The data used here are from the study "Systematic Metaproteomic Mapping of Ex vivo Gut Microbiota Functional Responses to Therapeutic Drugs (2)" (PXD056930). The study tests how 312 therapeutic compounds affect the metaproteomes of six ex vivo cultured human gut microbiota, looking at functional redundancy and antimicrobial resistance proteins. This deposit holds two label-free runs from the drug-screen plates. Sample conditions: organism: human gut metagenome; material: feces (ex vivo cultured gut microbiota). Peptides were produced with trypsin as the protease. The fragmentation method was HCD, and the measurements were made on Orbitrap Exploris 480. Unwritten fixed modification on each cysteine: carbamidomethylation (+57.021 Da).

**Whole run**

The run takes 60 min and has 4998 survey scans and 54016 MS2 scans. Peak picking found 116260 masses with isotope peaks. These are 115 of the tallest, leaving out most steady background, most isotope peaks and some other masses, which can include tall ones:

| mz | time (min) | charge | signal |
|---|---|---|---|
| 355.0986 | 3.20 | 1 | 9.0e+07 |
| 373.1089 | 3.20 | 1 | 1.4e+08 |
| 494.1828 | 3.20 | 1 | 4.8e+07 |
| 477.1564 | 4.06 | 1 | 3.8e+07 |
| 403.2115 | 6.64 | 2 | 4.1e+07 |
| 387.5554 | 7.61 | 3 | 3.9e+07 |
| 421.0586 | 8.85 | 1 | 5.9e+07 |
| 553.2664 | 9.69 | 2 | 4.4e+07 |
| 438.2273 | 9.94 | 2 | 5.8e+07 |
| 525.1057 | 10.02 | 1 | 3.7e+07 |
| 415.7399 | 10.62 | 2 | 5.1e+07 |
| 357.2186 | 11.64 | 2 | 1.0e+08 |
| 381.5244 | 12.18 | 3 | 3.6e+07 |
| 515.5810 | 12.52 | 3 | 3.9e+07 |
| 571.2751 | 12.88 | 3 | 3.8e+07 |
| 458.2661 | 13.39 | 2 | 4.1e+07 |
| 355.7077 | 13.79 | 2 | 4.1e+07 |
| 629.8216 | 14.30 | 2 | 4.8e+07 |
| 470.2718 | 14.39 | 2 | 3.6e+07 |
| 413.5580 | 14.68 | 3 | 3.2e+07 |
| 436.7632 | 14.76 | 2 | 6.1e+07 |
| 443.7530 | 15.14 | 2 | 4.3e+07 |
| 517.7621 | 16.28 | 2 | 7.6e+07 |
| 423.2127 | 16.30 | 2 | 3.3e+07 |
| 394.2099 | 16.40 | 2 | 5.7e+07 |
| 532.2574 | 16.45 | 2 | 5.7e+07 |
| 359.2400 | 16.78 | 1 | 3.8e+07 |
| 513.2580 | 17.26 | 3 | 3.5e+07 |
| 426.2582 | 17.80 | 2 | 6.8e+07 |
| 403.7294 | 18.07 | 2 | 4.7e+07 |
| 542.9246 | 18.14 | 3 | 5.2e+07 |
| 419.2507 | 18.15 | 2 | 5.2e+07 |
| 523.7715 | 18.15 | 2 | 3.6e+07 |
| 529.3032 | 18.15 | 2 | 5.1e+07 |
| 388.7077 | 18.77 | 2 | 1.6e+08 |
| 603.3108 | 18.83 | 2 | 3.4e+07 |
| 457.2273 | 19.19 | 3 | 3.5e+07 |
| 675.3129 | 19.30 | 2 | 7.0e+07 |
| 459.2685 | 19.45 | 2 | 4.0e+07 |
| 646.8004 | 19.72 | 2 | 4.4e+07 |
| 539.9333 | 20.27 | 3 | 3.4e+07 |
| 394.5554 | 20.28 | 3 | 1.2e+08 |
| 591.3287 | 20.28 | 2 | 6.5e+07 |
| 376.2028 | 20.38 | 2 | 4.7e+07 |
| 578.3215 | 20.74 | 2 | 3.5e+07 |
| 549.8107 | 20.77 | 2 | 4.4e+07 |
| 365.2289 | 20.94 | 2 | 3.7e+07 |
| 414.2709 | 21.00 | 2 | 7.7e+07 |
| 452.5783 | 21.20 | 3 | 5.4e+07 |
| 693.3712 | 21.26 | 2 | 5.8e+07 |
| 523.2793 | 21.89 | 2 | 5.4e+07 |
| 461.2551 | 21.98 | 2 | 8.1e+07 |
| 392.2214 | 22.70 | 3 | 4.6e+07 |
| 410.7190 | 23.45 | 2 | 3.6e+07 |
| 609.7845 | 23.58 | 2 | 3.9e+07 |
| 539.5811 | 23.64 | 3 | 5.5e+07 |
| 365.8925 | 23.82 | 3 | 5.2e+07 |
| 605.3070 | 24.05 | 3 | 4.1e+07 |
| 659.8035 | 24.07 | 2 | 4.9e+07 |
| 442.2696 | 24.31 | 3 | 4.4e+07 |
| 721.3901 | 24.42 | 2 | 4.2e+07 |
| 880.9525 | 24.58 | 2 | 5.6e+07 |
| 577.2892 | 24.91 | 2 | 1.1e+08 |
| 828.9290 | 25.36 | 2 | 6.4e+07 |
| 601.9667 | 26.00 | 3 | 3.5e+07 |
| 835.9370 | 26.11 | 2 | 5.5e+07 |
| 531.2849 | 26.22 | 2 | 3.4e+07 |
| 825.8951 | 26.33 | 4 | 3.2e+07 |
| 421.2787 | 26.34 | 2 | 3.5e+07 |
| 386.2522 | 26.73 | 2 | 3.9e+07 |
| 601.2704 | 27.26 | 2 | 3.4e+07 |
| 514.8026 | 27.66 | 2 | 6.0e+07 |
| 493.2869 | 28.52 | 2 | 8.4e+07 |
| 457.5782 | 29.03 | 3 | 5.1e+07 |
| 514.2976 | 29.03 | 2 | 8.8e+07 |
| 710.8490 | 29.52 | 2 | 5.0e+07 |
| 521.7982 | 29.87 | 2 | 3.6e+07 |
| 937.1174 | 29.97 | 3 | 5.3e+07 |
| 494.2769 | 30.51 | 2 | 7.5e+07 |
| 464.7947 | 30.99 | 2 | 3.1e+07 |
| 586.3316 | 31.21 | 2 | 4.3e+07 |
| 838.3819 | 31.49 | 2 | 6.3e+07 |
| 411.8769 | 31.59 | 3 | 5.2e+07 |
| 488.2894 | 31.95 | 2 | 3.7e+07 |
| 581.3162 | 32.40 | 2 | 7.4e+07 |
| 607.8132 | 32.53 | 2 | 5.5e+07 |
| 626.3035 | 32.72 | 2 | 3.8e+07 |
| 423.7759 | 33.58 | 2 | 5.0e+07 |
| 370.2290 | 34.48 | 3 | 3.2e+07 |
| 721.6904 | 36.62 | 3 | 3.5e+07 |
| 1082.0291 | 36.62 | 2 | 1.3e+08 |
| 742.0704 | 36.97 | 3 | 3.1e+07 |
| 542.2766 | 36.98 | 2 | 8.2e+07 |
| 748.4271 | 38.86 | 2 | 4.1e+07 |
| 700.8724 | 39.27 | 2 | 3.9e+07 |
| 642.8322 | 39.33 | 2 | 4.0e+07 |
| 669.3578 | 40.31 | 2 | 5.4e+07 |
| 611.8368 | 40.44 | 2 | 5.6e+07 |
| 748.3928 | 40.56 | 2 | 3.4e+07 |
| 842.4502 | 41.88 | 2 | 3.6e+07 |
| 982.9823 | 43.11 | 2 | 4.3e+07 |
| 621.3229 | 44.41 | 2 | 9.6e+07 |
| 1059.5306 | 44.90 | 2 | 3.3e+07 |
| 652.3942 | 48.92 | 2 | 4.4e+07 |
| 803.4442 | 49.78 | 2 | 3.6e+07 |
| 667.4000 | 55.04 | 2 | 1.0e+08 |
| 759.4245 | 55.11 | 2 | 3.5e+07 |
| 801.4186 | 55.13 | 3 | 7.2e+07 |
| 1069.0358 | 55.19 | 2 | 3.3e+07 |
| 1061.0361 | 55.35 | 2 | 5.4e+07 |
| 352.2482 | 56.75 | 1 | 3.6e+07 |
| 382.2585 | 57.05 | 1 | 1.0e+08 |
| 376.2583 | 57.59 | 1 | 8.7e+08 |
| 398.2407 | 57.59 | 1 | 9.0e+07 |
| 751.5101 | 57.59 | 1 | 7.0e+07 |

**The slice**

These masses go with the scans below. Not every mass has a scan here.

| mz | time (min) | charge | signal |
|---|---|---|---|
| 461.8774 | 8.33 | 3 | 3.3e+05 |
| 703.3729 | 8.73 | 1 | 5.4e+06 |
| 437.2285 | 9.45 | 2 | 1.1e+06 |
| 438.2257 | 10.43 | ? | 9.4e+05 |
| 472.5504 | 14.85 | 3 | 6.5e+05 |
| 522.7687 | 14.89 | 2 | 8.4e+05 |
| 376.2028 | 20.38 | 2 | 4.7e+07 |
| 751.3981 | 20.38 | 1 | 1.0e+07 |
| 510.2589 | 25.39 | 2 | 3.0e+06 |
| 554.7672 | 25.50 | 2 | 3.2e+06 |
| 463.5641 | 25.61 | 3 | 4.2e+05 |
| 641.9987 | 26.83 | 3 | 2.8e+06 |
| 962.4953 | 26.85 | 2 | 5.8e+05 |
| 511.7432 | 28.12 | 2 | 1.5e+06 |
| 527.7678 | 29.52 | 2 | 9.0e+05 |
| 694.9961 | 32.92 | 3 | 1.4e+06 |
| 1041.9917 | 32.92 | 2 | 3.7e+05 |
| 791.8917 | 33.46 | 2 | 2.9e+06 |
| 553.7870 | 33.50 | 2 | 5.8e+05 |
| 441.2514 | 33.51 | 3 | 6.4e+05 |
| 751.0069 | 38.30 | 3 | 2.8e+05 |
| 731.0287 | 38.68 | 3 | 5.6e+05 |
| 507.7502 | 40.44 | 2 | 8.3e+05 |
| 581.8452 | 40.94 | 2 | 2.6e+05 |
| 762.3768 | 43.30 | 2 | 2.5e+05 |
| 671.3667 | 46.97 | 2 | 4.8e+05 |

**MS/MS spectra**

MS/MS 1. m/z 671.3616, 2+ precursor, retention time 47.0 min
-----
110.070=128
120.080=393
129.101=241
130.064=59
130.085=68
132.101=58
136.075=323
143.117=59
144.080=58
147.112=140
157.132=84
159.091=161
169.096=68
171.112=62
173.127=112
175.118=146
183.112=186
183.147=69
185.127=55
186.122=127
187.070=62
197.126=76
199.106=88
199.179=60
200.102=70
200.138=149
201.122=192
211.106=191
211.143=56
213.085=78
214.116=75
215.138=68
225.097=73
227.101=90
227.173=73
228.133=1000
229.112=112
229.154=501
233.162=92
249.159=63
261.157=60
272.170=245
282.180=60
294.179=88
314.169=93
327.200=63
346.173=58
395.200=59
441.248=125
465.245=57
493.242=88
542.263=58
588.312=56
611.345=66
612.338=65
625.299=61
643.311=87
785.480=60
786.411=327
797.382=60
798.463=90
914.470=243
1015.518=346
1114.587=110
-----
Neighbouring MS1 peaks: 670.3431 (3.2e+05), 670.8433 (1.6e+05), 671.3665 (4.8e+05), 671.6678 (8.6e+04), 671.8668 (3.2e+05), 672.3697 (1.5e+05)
ID: LNVTGAPTFFFK
ID confidence: 99%
Peak annotations: b2 228.133 | F immonium 120.080 | y9 1015.518 | y6 786.411 | y8 914.470 | y1-H2O 129.101 | b2-NH3 211.106 | a2 200.138 | y1 147.112 | y3 441.248 | y10 1114.587 | int PTFF 493.242 | y2 294.179 | y1-NH3 130.085 | b3 327.200 | int PTF 346.173 | y4 588.312

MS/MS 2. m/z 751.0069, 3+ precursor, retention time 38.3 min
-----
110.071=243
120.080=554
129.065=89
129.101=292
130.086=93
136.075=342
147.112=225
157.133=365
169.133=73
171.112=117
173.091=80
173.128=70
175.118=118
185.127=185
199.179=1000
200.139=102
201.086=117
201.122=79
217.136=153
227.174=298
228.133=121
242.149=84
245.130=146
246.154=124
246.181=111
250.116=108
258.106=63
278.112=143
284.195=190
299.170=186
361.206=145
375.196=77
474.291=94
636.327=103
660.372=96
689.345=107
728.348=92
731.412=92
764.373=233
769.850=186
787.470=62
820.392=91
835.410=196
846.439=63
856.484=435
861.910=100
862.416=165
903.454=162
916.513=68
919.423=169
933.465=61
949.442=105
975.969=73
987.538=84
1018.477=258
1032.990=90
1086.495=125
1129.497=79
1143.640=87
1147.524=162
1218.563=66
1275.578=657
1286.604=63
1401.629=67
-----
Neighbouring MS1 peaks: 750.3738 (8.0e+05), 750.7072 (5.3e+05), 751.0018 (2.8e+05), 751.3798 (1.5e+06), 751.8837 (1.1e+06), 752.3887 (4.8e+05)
ID: NYTPYEGDESFLAGATDATTK
ID confidence: 90%
Peak annotations: F immonium 120.080 | Y immonium 136.075 | y1-H2O 129.101 | y8 764.373 | y1 147.112 | y9 835.410 | b2 278.112 | a2 250.116 | y7-H2O 689.345 | y1-NH3 130.086

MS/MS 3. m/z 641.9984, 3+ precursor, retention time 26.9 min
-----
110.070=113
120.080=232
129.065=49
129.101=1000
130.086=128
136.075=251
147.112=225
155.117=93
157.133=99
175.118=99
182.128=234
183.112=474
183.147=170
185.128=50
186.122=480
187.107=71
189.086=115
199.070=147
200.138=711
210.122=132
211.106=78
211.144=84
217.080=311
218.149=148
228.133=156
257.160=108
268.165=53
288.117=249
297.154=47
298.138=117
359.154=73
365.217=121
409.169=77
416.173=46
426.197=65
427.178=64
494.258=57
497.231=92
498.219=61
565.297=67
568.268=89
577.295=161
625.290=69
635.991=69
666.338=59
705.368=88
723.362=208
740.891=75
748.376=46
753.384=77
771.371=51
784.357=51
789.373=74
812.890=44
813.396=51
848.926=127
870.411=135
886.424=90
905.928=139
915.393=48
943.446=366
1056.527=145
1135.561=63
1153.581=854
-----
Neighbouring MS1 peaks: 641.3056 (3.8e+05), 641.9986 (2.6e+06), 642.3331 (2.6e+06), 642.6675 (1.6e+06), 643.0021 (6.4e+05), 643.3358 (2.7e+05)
ID: QVSEAAGKPLGYGTAEFAK
ID confidence: 99%
Peak annotations: y1-H2O 129.101 | y11 1153.581 | a2 200.138 | int GK 186.122 | y3²⁺ 183.112 | y9 943.446 | int SE 217.080 | Y immonium 136.075 | int SEA 288.117 | F immonium 120.080 | y1 147.112 | y7 723.362 | int PL-CO 183.147 | y11²⁺ 577.295 | b2 228.133 | y2 218.149 | int SE-H2O 199.070 | y10 1056.527 | b2-H2O 210.122 | y1-NH3 130.086 | y17²⁺ 848.926 | y3 365.217 | b3-NH3 298.138 | int SE-CO 189.086 | int AGK 257.160 | b5-H2O 497.231 | y8 886.424 | b6-H2O 568.268 | y14²⁺ 705.368 | int PL 211.144 | b2-NH3 211.106 | b8-H2O 753.384 | y15²⁺ 740.891 | int SEAA 359.154 | int VS 187.107 | parent-H2O³⁺ 635.991 | b7-H2O 625.290 | y5 565.297 | b4-H2O 426.197 | b4-NH3 427.178 | y11-H2O 1135.561 | b5-NH3 498.219 | y6 666.338 | y4 494.258 | int PLG 268.165 | b16-H2O²⁺ 771.371 | int AG 129.065 | b3-H2O 297.154

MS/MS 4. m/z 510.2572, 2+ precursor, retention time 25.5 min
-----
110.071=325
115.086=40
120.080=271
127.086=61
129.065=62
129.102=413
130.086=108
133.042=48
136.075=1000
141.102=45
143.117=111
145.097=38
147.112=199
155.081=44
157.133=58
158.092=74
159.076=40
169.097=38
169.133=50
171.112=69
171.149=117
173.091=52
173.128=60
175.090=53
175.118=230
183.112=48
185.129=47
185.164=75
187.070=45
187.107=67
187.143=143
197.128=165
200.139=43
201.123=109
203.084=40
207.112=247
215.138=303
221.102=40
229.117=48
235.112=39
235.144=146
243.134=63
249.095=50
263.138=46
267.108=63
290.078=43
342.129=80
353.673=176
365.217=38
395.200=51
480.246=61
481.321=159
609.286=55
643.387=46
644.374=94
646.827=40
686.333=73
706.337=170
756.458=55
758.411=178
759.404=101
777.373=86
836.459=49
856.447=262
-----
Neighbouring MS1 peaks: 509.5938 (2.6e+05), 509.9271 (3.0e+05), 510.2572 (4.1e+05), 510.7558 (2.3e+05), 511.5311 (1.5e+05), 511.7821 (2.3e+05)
ID: EIAPEDFAK
ID confidence: 99%
Peak annotations: y1-H2O 129.102 | a2 215.138 | F immonium 120.080 | y1 147.112 | y6²⁺ 353.673 | y6 706.337 | y2-NH3 201.123 | y1-NH3 130.086 | y7 777.373 | int PED 342.129 | b2 243.134 | y4 480.246 | y5 609.286 | y2-H2O 200.139 | y3 365.217

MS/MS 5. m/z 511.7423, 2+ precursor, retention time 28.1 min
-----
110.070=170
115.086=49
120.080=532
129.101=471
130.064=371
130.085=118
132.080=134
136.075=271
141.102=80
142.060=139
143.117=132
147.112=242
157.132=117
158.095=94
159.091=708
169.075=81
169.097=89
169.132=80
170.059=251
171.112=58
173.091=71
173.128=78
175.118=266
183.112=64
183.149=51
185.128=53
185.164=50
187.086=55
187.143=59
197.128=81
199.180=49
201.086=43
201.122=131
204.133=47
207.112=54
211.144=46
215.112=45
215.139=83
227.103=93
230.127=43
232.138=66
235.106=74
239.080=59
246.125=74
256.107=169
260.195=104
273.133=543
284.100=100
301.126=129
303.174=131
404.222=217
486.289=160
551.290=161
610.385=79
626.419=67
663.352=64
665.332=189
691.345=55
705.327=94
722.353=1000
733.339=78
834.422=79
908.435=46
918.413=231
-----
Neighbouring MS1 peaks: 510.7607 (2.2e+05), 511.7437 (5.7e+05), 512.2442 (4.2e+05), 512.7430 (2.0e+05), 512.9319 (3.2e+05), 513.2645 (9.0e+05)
ID: NWGNFTAGR
ID confidence: 99%
Peak annotations: y7 722.353 | W immonium 159.091 | a2 273.133 | F immonium 120.080 | y1 175.118 | y4 404.222 | y6 665.332 | y5 551.290 | y3 303.174 | b2 301.126 | b2-NH3 284.100 | y7-NH3 705.327 | int TA 173.091 | y2 232.138 | y8 908.435 | y2-NH3 215.112

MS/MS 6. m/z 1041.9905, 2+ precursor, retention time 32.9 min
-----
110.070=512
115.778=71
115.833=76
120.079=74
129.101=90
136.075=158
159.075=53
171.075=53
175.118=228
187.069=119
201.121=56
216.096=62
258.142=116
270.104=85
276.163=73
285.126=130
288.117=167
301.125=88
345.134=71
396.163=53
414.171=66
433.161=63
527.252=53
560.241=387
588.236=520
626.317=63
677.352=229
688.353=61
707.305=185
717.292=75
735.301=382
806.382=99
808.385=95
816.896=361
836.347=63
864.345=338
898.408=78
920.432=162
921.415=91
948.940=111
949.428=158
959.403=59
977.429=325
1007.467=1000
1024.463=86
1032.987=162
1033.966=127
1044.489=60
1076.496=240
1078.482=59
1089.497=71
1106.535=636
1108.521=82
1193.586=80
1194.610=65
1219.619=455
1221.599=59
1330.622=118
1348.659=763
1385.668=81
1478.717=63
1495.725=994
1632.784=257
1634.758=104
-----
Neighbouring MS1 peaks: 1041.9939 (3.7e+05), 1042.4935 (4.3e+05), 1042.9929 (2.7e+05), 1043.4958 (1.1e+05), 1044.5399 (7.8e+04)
ID: GETYHFELVSNESGSGITR
ID confidence: 99%
Peak annotations: y10 1007.467 | y14 1495.725 | y13 1348.659 | y11 1106.535 | b5 588.236 | H immonium 110.070 | y12 1219.619 | a5 560.241 | b6 735.301 | y15²⁺ 816.896 | b7 864.345 | b8 977.429 | y15 1632.784 | b9 1076.496 | y7 677.352 | y1 175.118 | a6 707.305 | b3 288.117 | y9 920.432 | Y immonium 136.075 | a8 949.428 | b2 187.069 | int SGI 258.142 | y15-NH3²⁺ 808.385 | int YH 301.125 | b3-H2O 270.104 | b6-H2O 717.292 | F immonium 120.079 | y2 276.163 | int HFE 414.171 | a7 836.347 | a2 159.075 | int HFE-H2O 396.163

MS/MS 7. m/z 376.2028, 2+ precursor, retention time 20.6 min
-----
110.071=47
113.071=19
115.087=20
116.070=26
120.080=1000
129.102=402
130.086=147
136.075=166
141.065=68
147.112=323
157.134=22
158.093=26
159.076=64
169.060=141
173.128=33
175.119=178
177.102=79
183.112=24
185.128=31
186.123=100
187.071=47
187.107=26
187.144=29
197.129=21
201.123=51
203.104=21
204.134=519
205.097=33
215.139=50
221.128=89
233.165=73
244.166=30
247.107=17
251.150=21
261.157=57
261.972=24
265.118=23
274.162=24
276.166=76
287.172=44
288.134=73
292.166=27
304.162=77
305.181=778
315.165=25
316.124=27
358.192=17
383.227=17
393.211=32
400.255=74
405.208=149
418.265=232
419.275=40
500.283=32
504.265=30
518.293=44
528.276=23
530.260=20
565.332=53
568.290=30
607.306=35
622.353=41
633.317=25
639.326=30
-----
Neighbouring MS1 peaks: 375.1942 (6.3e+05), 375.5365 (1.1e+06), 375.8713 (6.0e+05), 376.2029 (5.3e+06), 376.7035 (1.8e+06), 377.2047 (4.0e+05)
ID: EGFLTGK
ID confidence: 99%
Peak annotations: F immonium 120.080 | y3 305.181 | y2 204.134 | y1-H2O 129.102 | y1 147.112 | y4 418.265 | y1-NH3 130.086 | b2-H2O 169.060 | y2-H2O 186.123 | int GF-CO 177.102 | y4-H2O 400.255 | int FL-CO 233.165 | a2 159.076 | int FL 261.157 | y5 565.332 | y4-NH3²⁺ 201.123 | int LT 215.139 | b2 187.071 | y3-H2O 287.172 | y6 622.353 | int GF 205.097 | int LT-CO 187.144 | y2-NH3 187.107 | y5-H2O²⁺ 274.162 | int LT-H2O 197.129 | b5-H2O 530.260

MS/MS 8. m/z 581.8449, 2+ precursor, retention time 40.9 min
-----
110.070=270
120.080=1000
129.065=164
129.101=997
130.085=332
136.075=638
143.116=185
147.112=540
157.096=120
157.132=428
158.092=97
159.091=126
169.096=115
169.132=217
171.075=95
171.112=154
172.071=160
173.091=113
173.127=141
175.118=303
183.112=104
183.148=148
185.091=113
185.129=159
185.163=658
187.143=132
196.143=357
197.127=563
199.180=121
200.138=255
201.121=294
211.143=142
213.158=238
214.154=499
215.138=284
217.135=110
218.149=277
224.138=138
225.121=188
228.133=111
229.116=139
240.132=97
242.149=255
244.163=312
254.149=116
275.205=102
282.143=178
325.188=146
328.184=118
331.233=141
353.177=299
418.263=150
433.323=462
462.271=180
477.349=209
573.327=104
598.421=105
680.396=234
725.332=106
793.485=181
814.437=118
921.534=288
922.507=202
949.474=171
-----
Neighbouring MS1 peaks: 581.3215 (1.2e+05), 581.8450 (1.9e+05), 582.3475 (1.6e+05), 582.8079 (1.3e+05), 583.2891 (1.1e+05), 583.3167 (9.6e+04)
ID: QLGALVYSLAK
ID confidence: 99%
Peak annotations: y1-H2O 129.101 | Y immonium 136.075 | y1 147.112 | a2 214.154 | y1-NH3 130.085 | b4-NH3 353.177 | y2-NH3 201.121 | y9 921.534 | y2 218.149 | y2-H2O 200.138 | b2 242.149 | y6 680.396 | b2-NH3 225.121 | y7 793.485 | b3-NH3 282.143 | y4 418.263 | y3 331.233 | b2-H2O 224.138 | b8-H2O 814.437 | parent-NH3²⁺ 573.327

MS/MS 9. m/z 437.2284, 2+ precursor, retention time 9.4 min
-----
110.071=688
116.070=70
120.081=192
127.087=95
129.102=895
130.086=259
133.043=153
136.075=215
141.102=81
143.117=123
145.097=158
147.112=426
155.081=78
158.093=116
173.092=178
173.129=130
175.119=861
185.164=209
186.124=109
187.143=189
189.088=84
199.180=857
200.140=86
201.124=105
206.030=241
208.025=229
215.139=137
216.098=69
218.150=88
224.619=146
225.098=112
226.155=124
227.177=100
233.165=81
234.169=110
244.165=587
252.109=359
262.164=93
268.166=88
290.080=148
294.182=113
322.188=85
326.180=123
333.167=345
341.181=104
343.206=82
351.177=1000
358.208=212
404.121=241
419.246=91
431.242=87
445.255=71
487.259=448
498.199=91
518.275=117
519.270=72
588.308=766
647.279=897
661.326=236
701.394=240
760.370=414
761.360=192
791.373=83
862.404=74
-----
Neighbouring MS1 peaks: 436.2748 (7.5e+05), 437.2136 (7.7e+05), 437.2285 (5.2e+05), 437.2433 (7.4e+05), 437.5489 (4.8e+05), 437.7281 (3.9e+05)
ID: IICENPK
ID confidence: 99%
Peak annotations: y5 647.279 | y1-H2O 129.102 | a2 199.180 | y2 244.165 | y4 487.259 | y1 147.112 | y6 760.370 | y1-NH3 130.086 | int CEN 404.121 | y3 358.208 | C(cam) immonium 133.043 | y2-H2O 226.155 | y3-NH3 341.181 | b2 227.177
Looks chimeric with: HNVPAGSESHFK/3 at m/z 437.21, with b2 252.109 | y2 294.182 | b3 351.177 | y3 431.242 | y4 518.275 | b5 519.270 | y7 791.373 | y8 862.404

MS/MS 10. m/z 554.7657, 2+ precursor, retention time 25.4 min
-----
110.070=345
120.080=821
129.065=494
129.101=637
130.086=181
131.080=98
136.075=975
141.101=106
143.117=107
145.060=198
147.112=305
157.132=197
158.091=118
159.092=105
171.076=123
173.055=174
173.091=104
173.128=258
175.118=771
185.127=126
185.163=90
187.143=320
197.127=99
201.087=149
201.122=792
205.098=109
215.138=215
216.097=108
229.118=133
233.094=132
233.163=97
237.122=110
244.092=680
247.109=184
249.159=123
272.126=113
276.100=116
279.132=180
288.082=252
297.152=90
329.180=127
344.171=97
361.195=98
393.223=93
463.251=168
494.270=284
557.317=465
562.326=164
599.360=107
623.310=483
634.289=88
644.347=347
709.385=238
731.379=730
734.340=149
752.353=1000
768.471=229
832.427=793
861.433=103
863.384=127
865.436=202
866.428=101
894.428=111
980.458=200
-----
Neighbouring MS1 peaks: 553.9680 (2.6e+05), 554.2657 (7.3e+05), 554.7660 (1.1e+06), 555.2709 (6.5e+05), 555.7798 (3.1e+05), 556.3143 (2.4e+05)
ID: GADIEETAFR
ID confidence: 99%
Peak annotations: y6 752.353 | F immonium 120.080 | y1 175.118 | b3 244.092 | b2 129.065 | y5 623.310 | y4 494.270 | y7 865.436 | y8 980.458 | y6-H2O 734.340 | y1-NH3 158.091 | a3 216.097 | y3 393.223

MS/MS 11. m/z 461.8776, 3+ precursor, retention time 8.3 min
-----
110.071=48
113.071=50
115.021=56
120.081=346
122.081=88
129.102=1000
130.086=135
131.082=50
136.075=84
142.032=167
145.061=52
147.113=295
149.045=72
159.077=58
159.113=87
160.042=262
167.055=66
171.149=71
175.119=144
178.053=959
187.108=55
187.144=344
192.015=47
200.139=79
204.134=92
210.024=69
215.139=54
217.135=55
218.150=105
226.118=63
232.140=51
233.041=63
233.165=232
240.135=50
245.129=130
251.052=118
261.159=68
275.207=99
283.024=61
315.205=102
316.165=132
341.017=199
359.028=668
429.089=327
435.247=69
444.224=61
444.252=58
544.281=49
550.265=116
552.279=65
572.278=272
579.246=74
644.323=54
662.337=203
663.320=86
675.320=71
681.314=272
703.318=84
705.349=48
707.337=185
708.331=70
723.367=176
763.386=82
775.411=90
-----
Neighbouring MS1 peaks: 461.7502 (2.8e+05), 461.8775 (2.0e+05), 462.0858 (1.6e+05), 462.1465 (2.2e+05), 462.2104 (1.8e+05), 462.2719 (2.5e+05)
ID: ERTGAGMMDCKK
ID confidence: 90%
Peak annotations: y1-H2O 129.102 | y1 147.113 | b6 572.278 | y1-NH3 130.086 | y4 550.265 | y2 275.207 | b7 703.318 | a7 675.320 | b4 444.224 | a6 544.281

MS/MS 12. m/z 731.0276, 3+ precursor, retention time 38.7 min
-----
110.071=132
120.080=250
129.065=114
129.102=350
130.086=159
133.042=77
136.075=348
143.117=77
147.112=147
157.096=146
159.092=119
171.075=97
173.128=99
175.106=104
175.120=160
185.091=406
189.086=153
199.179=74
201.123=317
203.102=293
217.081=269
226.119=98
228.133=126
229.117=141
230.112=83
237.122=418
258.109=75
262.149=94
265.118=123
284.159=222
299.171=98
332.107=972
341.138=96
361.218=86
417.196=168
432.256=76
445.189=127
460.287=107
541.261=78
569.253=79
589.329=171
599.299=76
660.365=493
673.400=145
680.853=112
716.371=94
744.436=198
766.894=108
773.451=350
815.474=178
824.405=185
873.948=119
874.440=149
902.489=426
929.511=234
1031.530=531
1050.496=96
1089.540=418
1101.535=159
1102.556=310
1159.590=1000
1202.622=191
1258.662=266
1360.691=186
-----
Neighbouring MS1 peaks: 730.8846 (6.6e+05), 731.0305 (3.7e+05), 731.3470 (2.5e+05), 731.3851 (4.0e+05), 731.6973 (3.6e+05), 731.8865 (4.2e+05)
ID: TDDIVDTAGTLCNAAGALKER
ID confidence: 99%
Peak annotations: b3 332.107 | y10 1089.540 | b2 217.081 | y9 929.511 | y7 744.436 | y11 1202.622 | y13 1360.691 | y16²⁺ 824.405 | y8 815.474 | a4 417.196 | y1 175.120 | a2 189.086 | y6 673.400 | b4 445.189 | y17²⁺ 873.948 | y13²⁺ 680.853 | y15²⁺ 766.894 | y14²⁺ 716.371 | int TAG 230.112 | C(cam) immonium 133.042 | y3 432.256

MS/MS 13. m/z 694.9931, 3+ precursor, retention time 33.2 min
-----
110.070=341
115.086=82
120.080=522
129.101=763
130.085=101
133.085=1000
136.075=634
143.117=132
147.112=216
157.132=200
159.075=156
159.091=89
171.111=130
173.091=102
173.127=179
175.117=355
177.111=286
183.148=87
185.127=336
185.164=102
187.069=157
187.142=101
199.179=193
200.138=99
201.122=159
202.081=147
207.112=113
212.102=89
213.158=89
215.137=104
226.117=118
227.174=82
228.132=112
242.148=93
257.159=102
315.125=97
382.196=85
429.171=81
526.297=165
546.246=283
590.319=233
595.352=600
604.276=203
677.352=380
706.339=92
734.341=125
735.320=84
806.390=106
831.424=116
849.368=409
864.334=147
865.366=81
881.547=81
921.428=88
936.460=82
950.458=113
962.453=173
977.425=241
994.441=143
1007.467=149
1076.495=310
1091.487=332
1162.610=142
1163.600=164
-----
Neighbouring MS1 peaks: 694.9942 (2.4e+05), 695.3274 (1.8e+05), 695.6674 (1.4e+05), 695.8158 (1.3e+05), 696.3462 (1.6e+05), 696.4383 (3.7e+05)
The same neutral mass as scan 6, at another charge and at about the same time. The peaks in common include that scan's b2, b8, b9, y1, y7 and y10.
ID: GETYHFELVSNESGSGITR
ID confidence: 90%
Peak annotations: Y immonium 136.075 | F immonium 120.080 | y7 677.352 | y1 175.117 | H immonium 110.070 | b9 1076.495 | b8 977.425 | y6 590.319 | b2 187.069 | a2 159.075 | y10 1007.467 | int GSG 202.081 | y8 806.390

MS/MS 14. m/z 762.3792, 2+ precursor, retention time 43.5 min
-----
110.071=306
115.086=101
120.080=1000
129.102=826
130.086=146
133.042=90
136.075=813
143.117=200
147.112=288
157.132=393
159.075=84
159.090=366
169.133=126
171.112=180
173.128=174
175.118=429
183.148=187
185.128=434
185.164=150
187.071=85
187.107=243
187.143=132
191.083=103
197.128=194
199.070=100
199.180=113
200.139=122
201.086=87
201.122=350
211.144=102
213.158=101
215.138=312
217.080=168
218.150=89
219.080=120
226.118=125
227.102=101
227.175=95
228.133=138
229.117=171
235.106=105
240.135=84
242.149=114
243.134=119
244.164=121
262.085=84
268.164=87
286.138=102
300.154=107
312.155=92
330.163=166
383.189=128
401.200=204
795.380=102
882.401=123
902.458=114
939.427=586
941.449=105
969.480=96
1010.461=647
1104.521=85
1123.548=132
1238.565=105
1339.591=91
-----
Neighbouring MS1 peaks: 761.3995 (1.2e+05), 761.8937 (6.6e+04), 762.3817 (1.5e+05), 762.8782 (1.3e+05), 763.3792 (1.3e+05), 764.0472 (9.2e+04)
ID: AITDIAGSSAWFER
ID confidence: 99%
Peak annotations: F immonium 120.080 | y9 1010.461 | y8 939.427 | b2 185.128 | y1 175.118 | a2 157.132 | W immonium 159.090 | b4 401.200 | int ITD 330.163 | y10 1123.548 | b4-H2O 383.189 | y7 882.401 | int IAG 242.149 | int DIA 300.154 | y11 1238.565 | y6 795.380 | int ITD-H2O 312.155 | b3-H2O 268.164

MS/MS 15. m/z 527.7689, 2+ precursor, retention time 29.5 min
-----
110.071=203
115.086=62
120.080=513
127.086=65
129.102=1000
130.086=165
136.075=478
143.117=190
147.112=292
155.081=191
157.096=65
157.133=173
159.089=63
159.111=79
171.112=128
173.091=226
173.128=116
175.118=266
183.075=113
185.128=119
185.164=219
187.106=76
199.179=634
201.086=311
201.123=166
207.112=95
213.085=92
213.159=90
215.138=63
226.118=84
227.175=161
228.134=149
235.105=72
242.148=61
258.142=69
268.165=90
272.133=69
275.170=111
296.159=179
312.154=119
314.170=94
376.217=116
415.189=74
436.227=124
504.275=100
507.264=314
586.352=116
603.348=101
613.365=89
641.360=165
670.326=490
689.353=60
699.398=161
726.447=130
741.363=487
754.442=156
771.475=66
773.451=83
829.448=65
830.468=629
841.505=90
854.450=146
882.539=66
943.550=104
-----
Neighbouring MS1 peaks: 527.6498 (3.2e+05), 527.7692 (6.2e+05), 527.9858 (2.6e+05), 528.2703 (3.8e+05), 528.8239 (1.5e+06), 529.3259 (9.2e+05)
ID: EALAYAFNR
ID confidence: 99%
Peak annotations: F immonium 120.080 | y5 670.326 | y6 741.363 | Y immonium 136.075 | y4 507.264 | b2 201.086 | y1 175.118 | a2 173.091 | b3-H2O 296.159 | y7 854.450 | y3 436.227 | b2-H2O 183.075 | b3 314.170 | y2-NH3 272.133

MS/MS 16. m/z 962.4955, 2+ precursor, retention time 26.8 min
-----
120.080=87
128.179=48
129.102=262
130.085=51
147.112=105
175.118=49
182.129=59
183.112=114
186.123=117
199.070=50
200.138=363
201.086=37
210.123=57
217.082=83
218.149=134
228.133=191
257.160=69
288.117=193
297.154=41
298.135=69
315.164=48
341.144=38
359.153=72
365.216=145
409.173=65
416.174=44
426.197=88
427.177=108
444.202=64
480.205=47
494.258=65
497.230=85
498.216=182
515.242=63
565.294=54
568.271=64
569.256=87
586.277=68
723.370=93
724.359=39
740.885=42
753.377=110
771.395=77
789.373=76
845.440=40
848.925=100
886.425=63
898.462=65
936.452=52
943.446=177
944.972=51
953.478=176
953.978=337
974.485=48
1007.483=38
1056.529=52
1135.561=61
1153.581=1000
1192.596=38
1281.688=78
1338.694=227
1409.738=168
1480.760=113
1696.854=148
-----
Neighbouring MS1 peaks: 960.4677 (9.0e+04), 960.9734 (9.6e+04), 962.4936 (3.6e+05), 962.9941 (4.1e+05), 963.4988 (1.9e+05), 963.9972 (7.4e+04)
The same neutral mass as scan 3, at another charge and at about the same time. The peaks in common include that scan's y5, y7, y8, y9, y10, y11, y15²⁺ and y17²⁺.
ID: QVSEAAGKPLGYGTAEFAK
ID confidence: 99%
Peak annotations: y11 1153.581 | a2 200.138 | parent-NH3²⁺ 953.978 | y1-H2O 129.102 | y13 1338.694 | int SEA 288.117 | b2 228.133 | b5-NH3 498.216 | y9 943.446 | parent-H2O²⁺ 953.478 | y14 1409.738 | y17 1696.854 | y3 365.216 | y2 218.149 | int GK 186.123 | y15 1480.760 | b8-H2O 753.377 | b4-NH3 427.177 | y1 147.112 | y17²⁺ 848.925 | y7 723.370 | b4-H2O 426.197 | F immonium 120.080 | b6-NH3 569.256 | b5-H2O 497.230 | int SE 217.082 | b8 771.395 | int SEAA 359.153 | int AGK 257.160 | b3-NH3 298.135 | b6 586.277 | y18²⁺ 898.462 | y4 494.258 | b4 444.202 | b6-H2O 568.271 | b5 515.242 | y8 886.425 | y11-H2O 1135.561 | b2-H2O 210.123 | y5 565.294 | y10 1056.529 | y1-NH3 130.085 | int SE-H2O 199.070 | b3 315.164 | y15²⁺ 740.885 | b3-H2O 297.154 | int EA 201.086

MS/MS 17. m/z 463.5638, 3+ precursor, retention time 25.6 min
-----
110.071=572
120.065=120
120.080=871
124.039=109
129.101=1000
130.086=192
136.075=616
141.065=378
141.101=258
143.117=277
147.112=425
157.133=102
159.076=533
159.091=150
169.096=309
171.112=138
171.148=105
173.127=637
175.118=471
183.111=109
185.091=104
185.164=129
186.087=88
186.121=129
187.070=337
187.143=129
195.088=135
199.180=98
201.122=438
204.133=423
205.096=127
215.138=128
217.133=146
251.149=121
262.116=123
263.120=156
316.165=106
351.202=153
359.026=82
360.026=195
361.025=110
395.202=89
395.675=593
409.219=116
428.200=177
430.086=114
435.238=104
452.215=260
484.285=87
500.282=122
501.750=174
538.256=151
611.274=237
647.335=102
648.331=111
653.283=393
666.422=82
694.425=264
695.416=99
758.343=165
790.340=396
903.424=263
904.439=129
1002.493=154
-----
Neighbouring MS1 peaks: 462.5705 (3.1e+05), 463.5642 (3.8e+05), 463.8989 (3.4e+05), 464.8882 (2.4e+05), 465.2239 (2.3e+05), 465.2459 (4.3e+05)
ID: GETVVLHDEFSR
ID confidence: 99%
Peak annotations: F immonium 120.080 | y6²⁺ 395.675 | H immonium 110.071 | a2 159.076 | y1 175.118 | y6 790.340 | y5 653.283 | b2 187.070 | y7 903.424 | y7²⁺ 452.215 | y8²⁺ 501.750 | y8 1002.493 | y4 538.256 | y3 409.219

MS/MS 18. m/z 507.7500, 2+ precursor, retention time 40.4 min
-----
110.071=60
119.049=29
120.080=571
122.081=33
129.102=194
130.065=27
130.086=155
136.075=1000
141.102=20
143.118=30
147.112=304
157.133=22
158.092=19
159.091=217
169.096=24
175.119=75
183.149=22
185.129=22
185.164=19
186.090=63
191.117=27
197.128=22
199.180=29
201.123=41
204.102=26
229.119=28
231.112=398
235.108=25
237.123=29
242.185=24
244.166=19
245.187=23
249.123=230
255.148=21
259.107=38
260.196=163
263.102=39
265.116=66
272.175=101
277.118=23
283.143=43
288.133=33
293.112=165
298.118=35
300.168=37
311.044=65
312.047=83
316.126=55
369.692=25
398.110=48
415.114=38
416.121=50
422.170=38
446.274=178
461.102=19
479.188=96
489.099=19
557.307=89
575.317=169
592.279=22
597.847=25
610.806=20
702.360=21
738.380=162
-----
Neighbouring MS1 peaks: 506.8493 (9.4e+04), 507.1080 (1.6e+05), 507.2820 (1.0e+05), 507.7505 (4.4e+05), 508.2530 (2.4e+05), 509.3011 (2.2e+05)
ID: EFYEWLK
ID confidence: 85%
Other possibilities: something else (15%)
Peak annotations: Y immonium 136.075 | F immonium 120.080 | y1 147.112 | a2 249.123 | W immonium 159.091 | y1-H2O 129.102 | y3 446.274 | y4 575.317 | int YE 293.112 | y2 260.196 | y5 738.380 | y1-NH3 130.086 | int WL-CO 272.175 | int YEW 479.188 | y4-H2O 557.307 | int YE-CO 265.116 | int EW 316.126 | b3-H2O 422.170 | b2-H2O 259.107 | int WL 300.168 | int EW-H2O 298.118 | int EW-CO 288.133 | y5²⁺ 369.692 | y2-H2O 242.185 | b2 277.118 | int YEWL 592.279

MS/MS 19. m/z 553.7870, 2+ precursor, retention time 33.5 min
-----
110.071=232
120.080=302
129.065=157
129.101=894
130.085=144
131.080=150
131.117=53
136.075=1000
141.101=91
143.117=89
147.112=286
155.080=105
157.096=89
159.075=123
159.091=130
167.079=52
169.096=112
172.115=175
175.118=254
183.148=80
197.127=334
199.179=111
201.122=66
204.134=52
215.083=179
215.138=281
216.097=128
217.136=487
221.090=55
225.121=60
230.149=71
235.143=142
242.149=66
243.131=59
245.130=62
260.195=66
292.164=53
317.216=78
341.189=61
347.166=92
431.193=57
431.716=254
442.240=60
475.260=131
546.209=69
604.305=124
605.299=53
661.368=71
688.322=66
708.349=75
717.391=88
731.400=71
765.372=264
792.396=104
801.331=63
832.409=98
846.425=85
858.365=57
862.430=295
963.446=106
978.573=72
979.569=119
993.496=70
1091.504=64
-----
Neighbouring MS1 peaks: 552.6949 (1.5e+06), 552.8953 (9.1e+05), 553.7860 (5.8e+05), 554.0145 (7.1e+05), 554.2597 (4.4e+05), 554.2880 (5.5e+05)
ID: no confident match

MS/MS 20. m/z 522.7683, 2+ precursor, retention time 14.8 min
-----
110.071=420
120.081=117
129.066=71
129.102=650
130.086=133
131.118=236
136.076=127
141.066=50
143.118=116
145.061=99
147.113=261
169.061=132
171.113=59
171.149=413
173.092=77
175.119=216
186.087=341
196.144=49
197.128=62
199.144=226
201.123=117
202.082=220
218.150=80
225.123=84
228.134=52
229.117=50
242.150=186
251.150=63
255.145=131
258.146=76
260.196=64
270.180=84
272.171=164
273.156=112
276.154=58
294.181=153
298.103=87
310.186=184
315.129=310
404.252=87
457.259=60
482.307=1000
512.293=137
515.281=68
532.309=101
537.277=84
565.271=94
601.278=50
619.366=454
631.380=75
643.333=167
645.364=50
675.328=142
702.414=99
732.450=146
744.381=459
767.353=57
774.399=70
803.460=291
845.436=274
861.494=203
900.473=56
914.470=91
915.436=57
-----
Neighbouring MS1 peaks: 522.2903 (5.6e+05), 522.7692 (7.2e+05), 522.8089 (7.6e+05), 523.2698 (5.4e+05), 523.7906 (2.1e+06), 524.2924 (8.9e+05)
ID: SGGVTMSHLR
ID confidence: 99%
Peak annotations: y6 744.381 | H immonium 110.071 | b3 202.082 | y1 175.119 | y5 643.333 | y4 512.293 | b2 145.061 | y8 900.473

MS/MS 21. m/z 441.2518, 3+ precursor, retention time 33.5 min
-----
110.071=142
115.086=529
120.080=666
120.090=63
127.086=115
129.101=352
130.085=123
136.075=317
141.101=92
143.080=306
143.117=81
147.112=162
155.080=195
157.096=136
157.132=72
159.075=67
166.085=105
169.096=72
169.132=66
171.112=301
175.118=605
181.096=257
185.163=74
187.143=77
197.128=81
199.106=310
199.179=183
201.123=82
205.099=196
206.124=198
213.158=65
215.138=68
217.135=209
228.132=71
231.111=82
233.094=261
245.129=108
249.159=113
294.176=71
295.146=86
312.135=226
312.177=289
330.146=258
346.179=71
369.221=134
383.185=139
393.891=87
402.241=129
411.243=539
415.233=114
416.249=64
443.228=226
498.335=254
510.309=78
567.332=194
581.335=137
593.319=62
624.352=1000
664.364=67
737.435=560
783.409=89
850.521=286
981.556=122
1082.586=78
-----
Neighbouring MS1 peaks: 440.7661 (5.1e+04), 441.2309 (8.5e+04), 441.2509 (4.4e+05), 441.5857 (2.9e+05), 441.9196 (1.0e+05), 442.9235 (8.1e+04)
ID: AAPTMLLGGVVHR
ID confidence: 99%
Peak annotations: y6 624.352 | y1 175.118 | y7 737.435 | y3 411.243 | a2 115.086 | int GV-CO 129.101 | int PT 199.106 | b2 143.080 | int LG 171.112 | y2 312.177 | y8 850.521 | int TM 233.094 | int PTM 330.146 | int PT-H2O 181.096 | int PTML 443.228 | int PTM-H2O 312.135 | int ML-CO 217.135 | y3²⁺ 206.124 | int TM-CO 205.099 | y5 567.332 | H immonium 110.071 | int GV 157.096 | y7²⁺ 369.221 | y9 981.556 | int MLLG 415.233 | int ML 245.129 | int AP-CO 141.101 | y11³⁺ 393.891 | y2-NH3 295.146 | int LG-CO 143.117 | y4 510.309 | int AP 169.096 | int LGG 228.132 | int TML 346.179

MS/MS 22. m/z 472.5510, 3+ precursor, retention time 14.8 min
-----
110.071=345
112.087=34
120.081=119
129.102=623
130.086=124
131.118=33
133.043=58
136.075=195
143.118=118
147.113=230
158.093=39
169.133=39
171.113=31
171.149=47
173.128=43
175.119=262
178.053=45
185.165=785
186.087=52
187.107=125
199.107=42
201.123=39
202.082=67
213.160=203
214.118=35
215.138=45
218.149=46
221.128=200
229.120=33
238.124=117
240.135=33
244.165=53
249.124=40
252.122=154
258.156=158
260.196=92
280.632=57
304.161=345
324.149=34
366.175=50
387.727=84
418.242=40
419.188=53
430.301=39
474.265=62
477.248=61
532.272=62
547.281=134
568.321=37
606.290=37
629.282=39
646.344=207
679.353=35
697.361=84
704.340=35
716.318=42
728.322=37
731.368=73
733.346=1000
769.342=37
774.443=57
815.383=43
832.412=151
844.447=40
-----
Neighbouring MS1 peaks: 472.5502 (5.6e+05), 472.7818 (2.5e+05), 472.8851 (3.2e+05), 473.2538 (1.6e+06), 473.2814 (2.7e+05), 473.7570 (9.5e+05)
ID: HLDHGSYEGCLK
ID confidence: 98%
Peak annotations: y1-H2O 129.102 | H immonium 110.071 | y1 147.113 | Y immonium 136.075 | b4²⁺ 252.122 | y1-NH3 130.086 | y2 260.196 | y4 477.248 | C(cam) immonium 133.043 | b5²⁺ 280.632 | b3 366.175 | b6-H2O 629.282 | y5 606.290 | b6²⁺ 324.149

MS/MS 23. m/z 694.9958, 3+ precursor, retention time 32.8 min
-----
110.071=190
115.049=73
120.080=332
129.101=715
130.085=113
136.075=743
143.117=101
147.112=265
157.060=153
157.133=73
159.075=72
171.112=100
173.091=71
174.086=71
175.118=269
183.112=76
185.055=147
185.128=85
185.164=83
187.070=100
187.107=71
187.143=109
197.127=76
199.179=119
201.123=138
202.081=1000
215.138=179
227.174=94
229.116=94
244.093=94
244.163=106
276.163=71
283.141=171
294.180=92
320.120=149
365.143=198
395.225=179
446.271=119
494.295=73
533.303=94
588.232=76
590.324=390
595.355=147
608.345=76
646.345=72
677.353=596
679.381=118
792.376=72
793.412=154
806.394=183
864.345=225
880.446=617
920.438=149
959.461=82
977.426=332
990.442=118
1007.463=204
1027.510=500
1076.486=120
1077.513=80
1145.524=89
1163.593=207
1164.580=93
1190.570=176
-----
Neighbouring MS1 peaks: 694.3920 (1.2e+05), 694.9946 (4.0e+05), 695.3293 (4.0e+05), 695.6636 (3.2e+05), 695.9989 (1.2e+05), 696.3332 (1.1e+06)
Same neutral mass as scan 6, at another charge and at about the same time. Shared peaks include that scan's b7, b8, b9, y1, y2, y7, y9 and y10.
ID: GETYHFELVSNESGSGITR
ID confidence: 99%
Peak annotations: int GSG 202.081 | Y immonium 136.075 | y7 677.353 | y6 590.324 | F immonium 120.080 | b8 977.426 | y1 175.118 | b7 864.345 | y10 1007.463 | H immonium 110.071 | y8 806.394 | y9 920.438 | b9 1076.486 | y4 446.271 | y10-NH3 990.442 | b2 187.070 | y5 533.303 | b10-H2O 1145.524 | b5 588.232 | a2 159.075 | y2 276.163

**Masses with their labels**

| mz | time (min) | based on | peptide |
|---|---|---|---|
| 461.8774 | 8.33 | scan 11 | ERTGAGMMDCKK |
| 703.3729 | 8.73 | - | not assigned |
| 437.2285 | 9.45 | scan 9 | IICENPK |
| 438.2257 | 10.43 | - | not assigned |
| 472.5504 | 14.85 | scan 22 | HLDHGSYEGCLK |
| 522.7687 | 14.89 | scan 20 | SGGVTMSHLR |
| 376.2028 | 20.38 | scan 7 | EGFLTGK |
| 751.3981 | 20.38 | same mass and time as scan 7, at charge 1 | EGFLTGK |
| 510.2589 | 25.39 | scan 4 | EIAPEDFAK |
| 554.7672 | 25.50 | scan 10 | GADIEETAFR |
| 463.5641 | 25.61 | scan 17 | GETVVLHDEFSR |
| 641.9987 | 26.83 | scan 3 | QVSEAAGKPLGYGTAEFAK |
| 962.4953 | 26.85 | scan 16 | QVSEAAGKPLGYGTAEFAK |
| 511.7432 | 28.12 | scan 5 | NWGNFTAGR |
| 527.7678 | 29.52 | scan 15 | EALAYAFNR |
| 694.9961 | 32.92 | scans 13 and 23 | GETYHFELVSNESGSGITR |
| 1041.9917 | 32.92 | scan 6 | GETYHFELVSNESGSGITR |
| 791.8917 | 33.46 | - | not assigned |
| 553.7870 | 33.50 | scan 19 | not assigned |
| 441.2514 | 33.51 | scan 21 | AAPTMLLGGVVHR |
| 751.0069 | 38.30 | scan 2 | NYTPYEGDESFLAGATDATTK |
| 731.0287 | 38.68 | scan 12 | TDDIVDTAGTLCNAAGALKER |
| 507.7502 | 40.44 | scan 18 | EFYEWLK |
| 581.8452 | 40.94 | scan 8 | QLGALVYSLAK |
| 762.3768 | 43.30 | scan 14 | AITDIAGSSAWFER |
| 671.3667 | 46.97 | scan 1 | LNVTGAPTFFFK |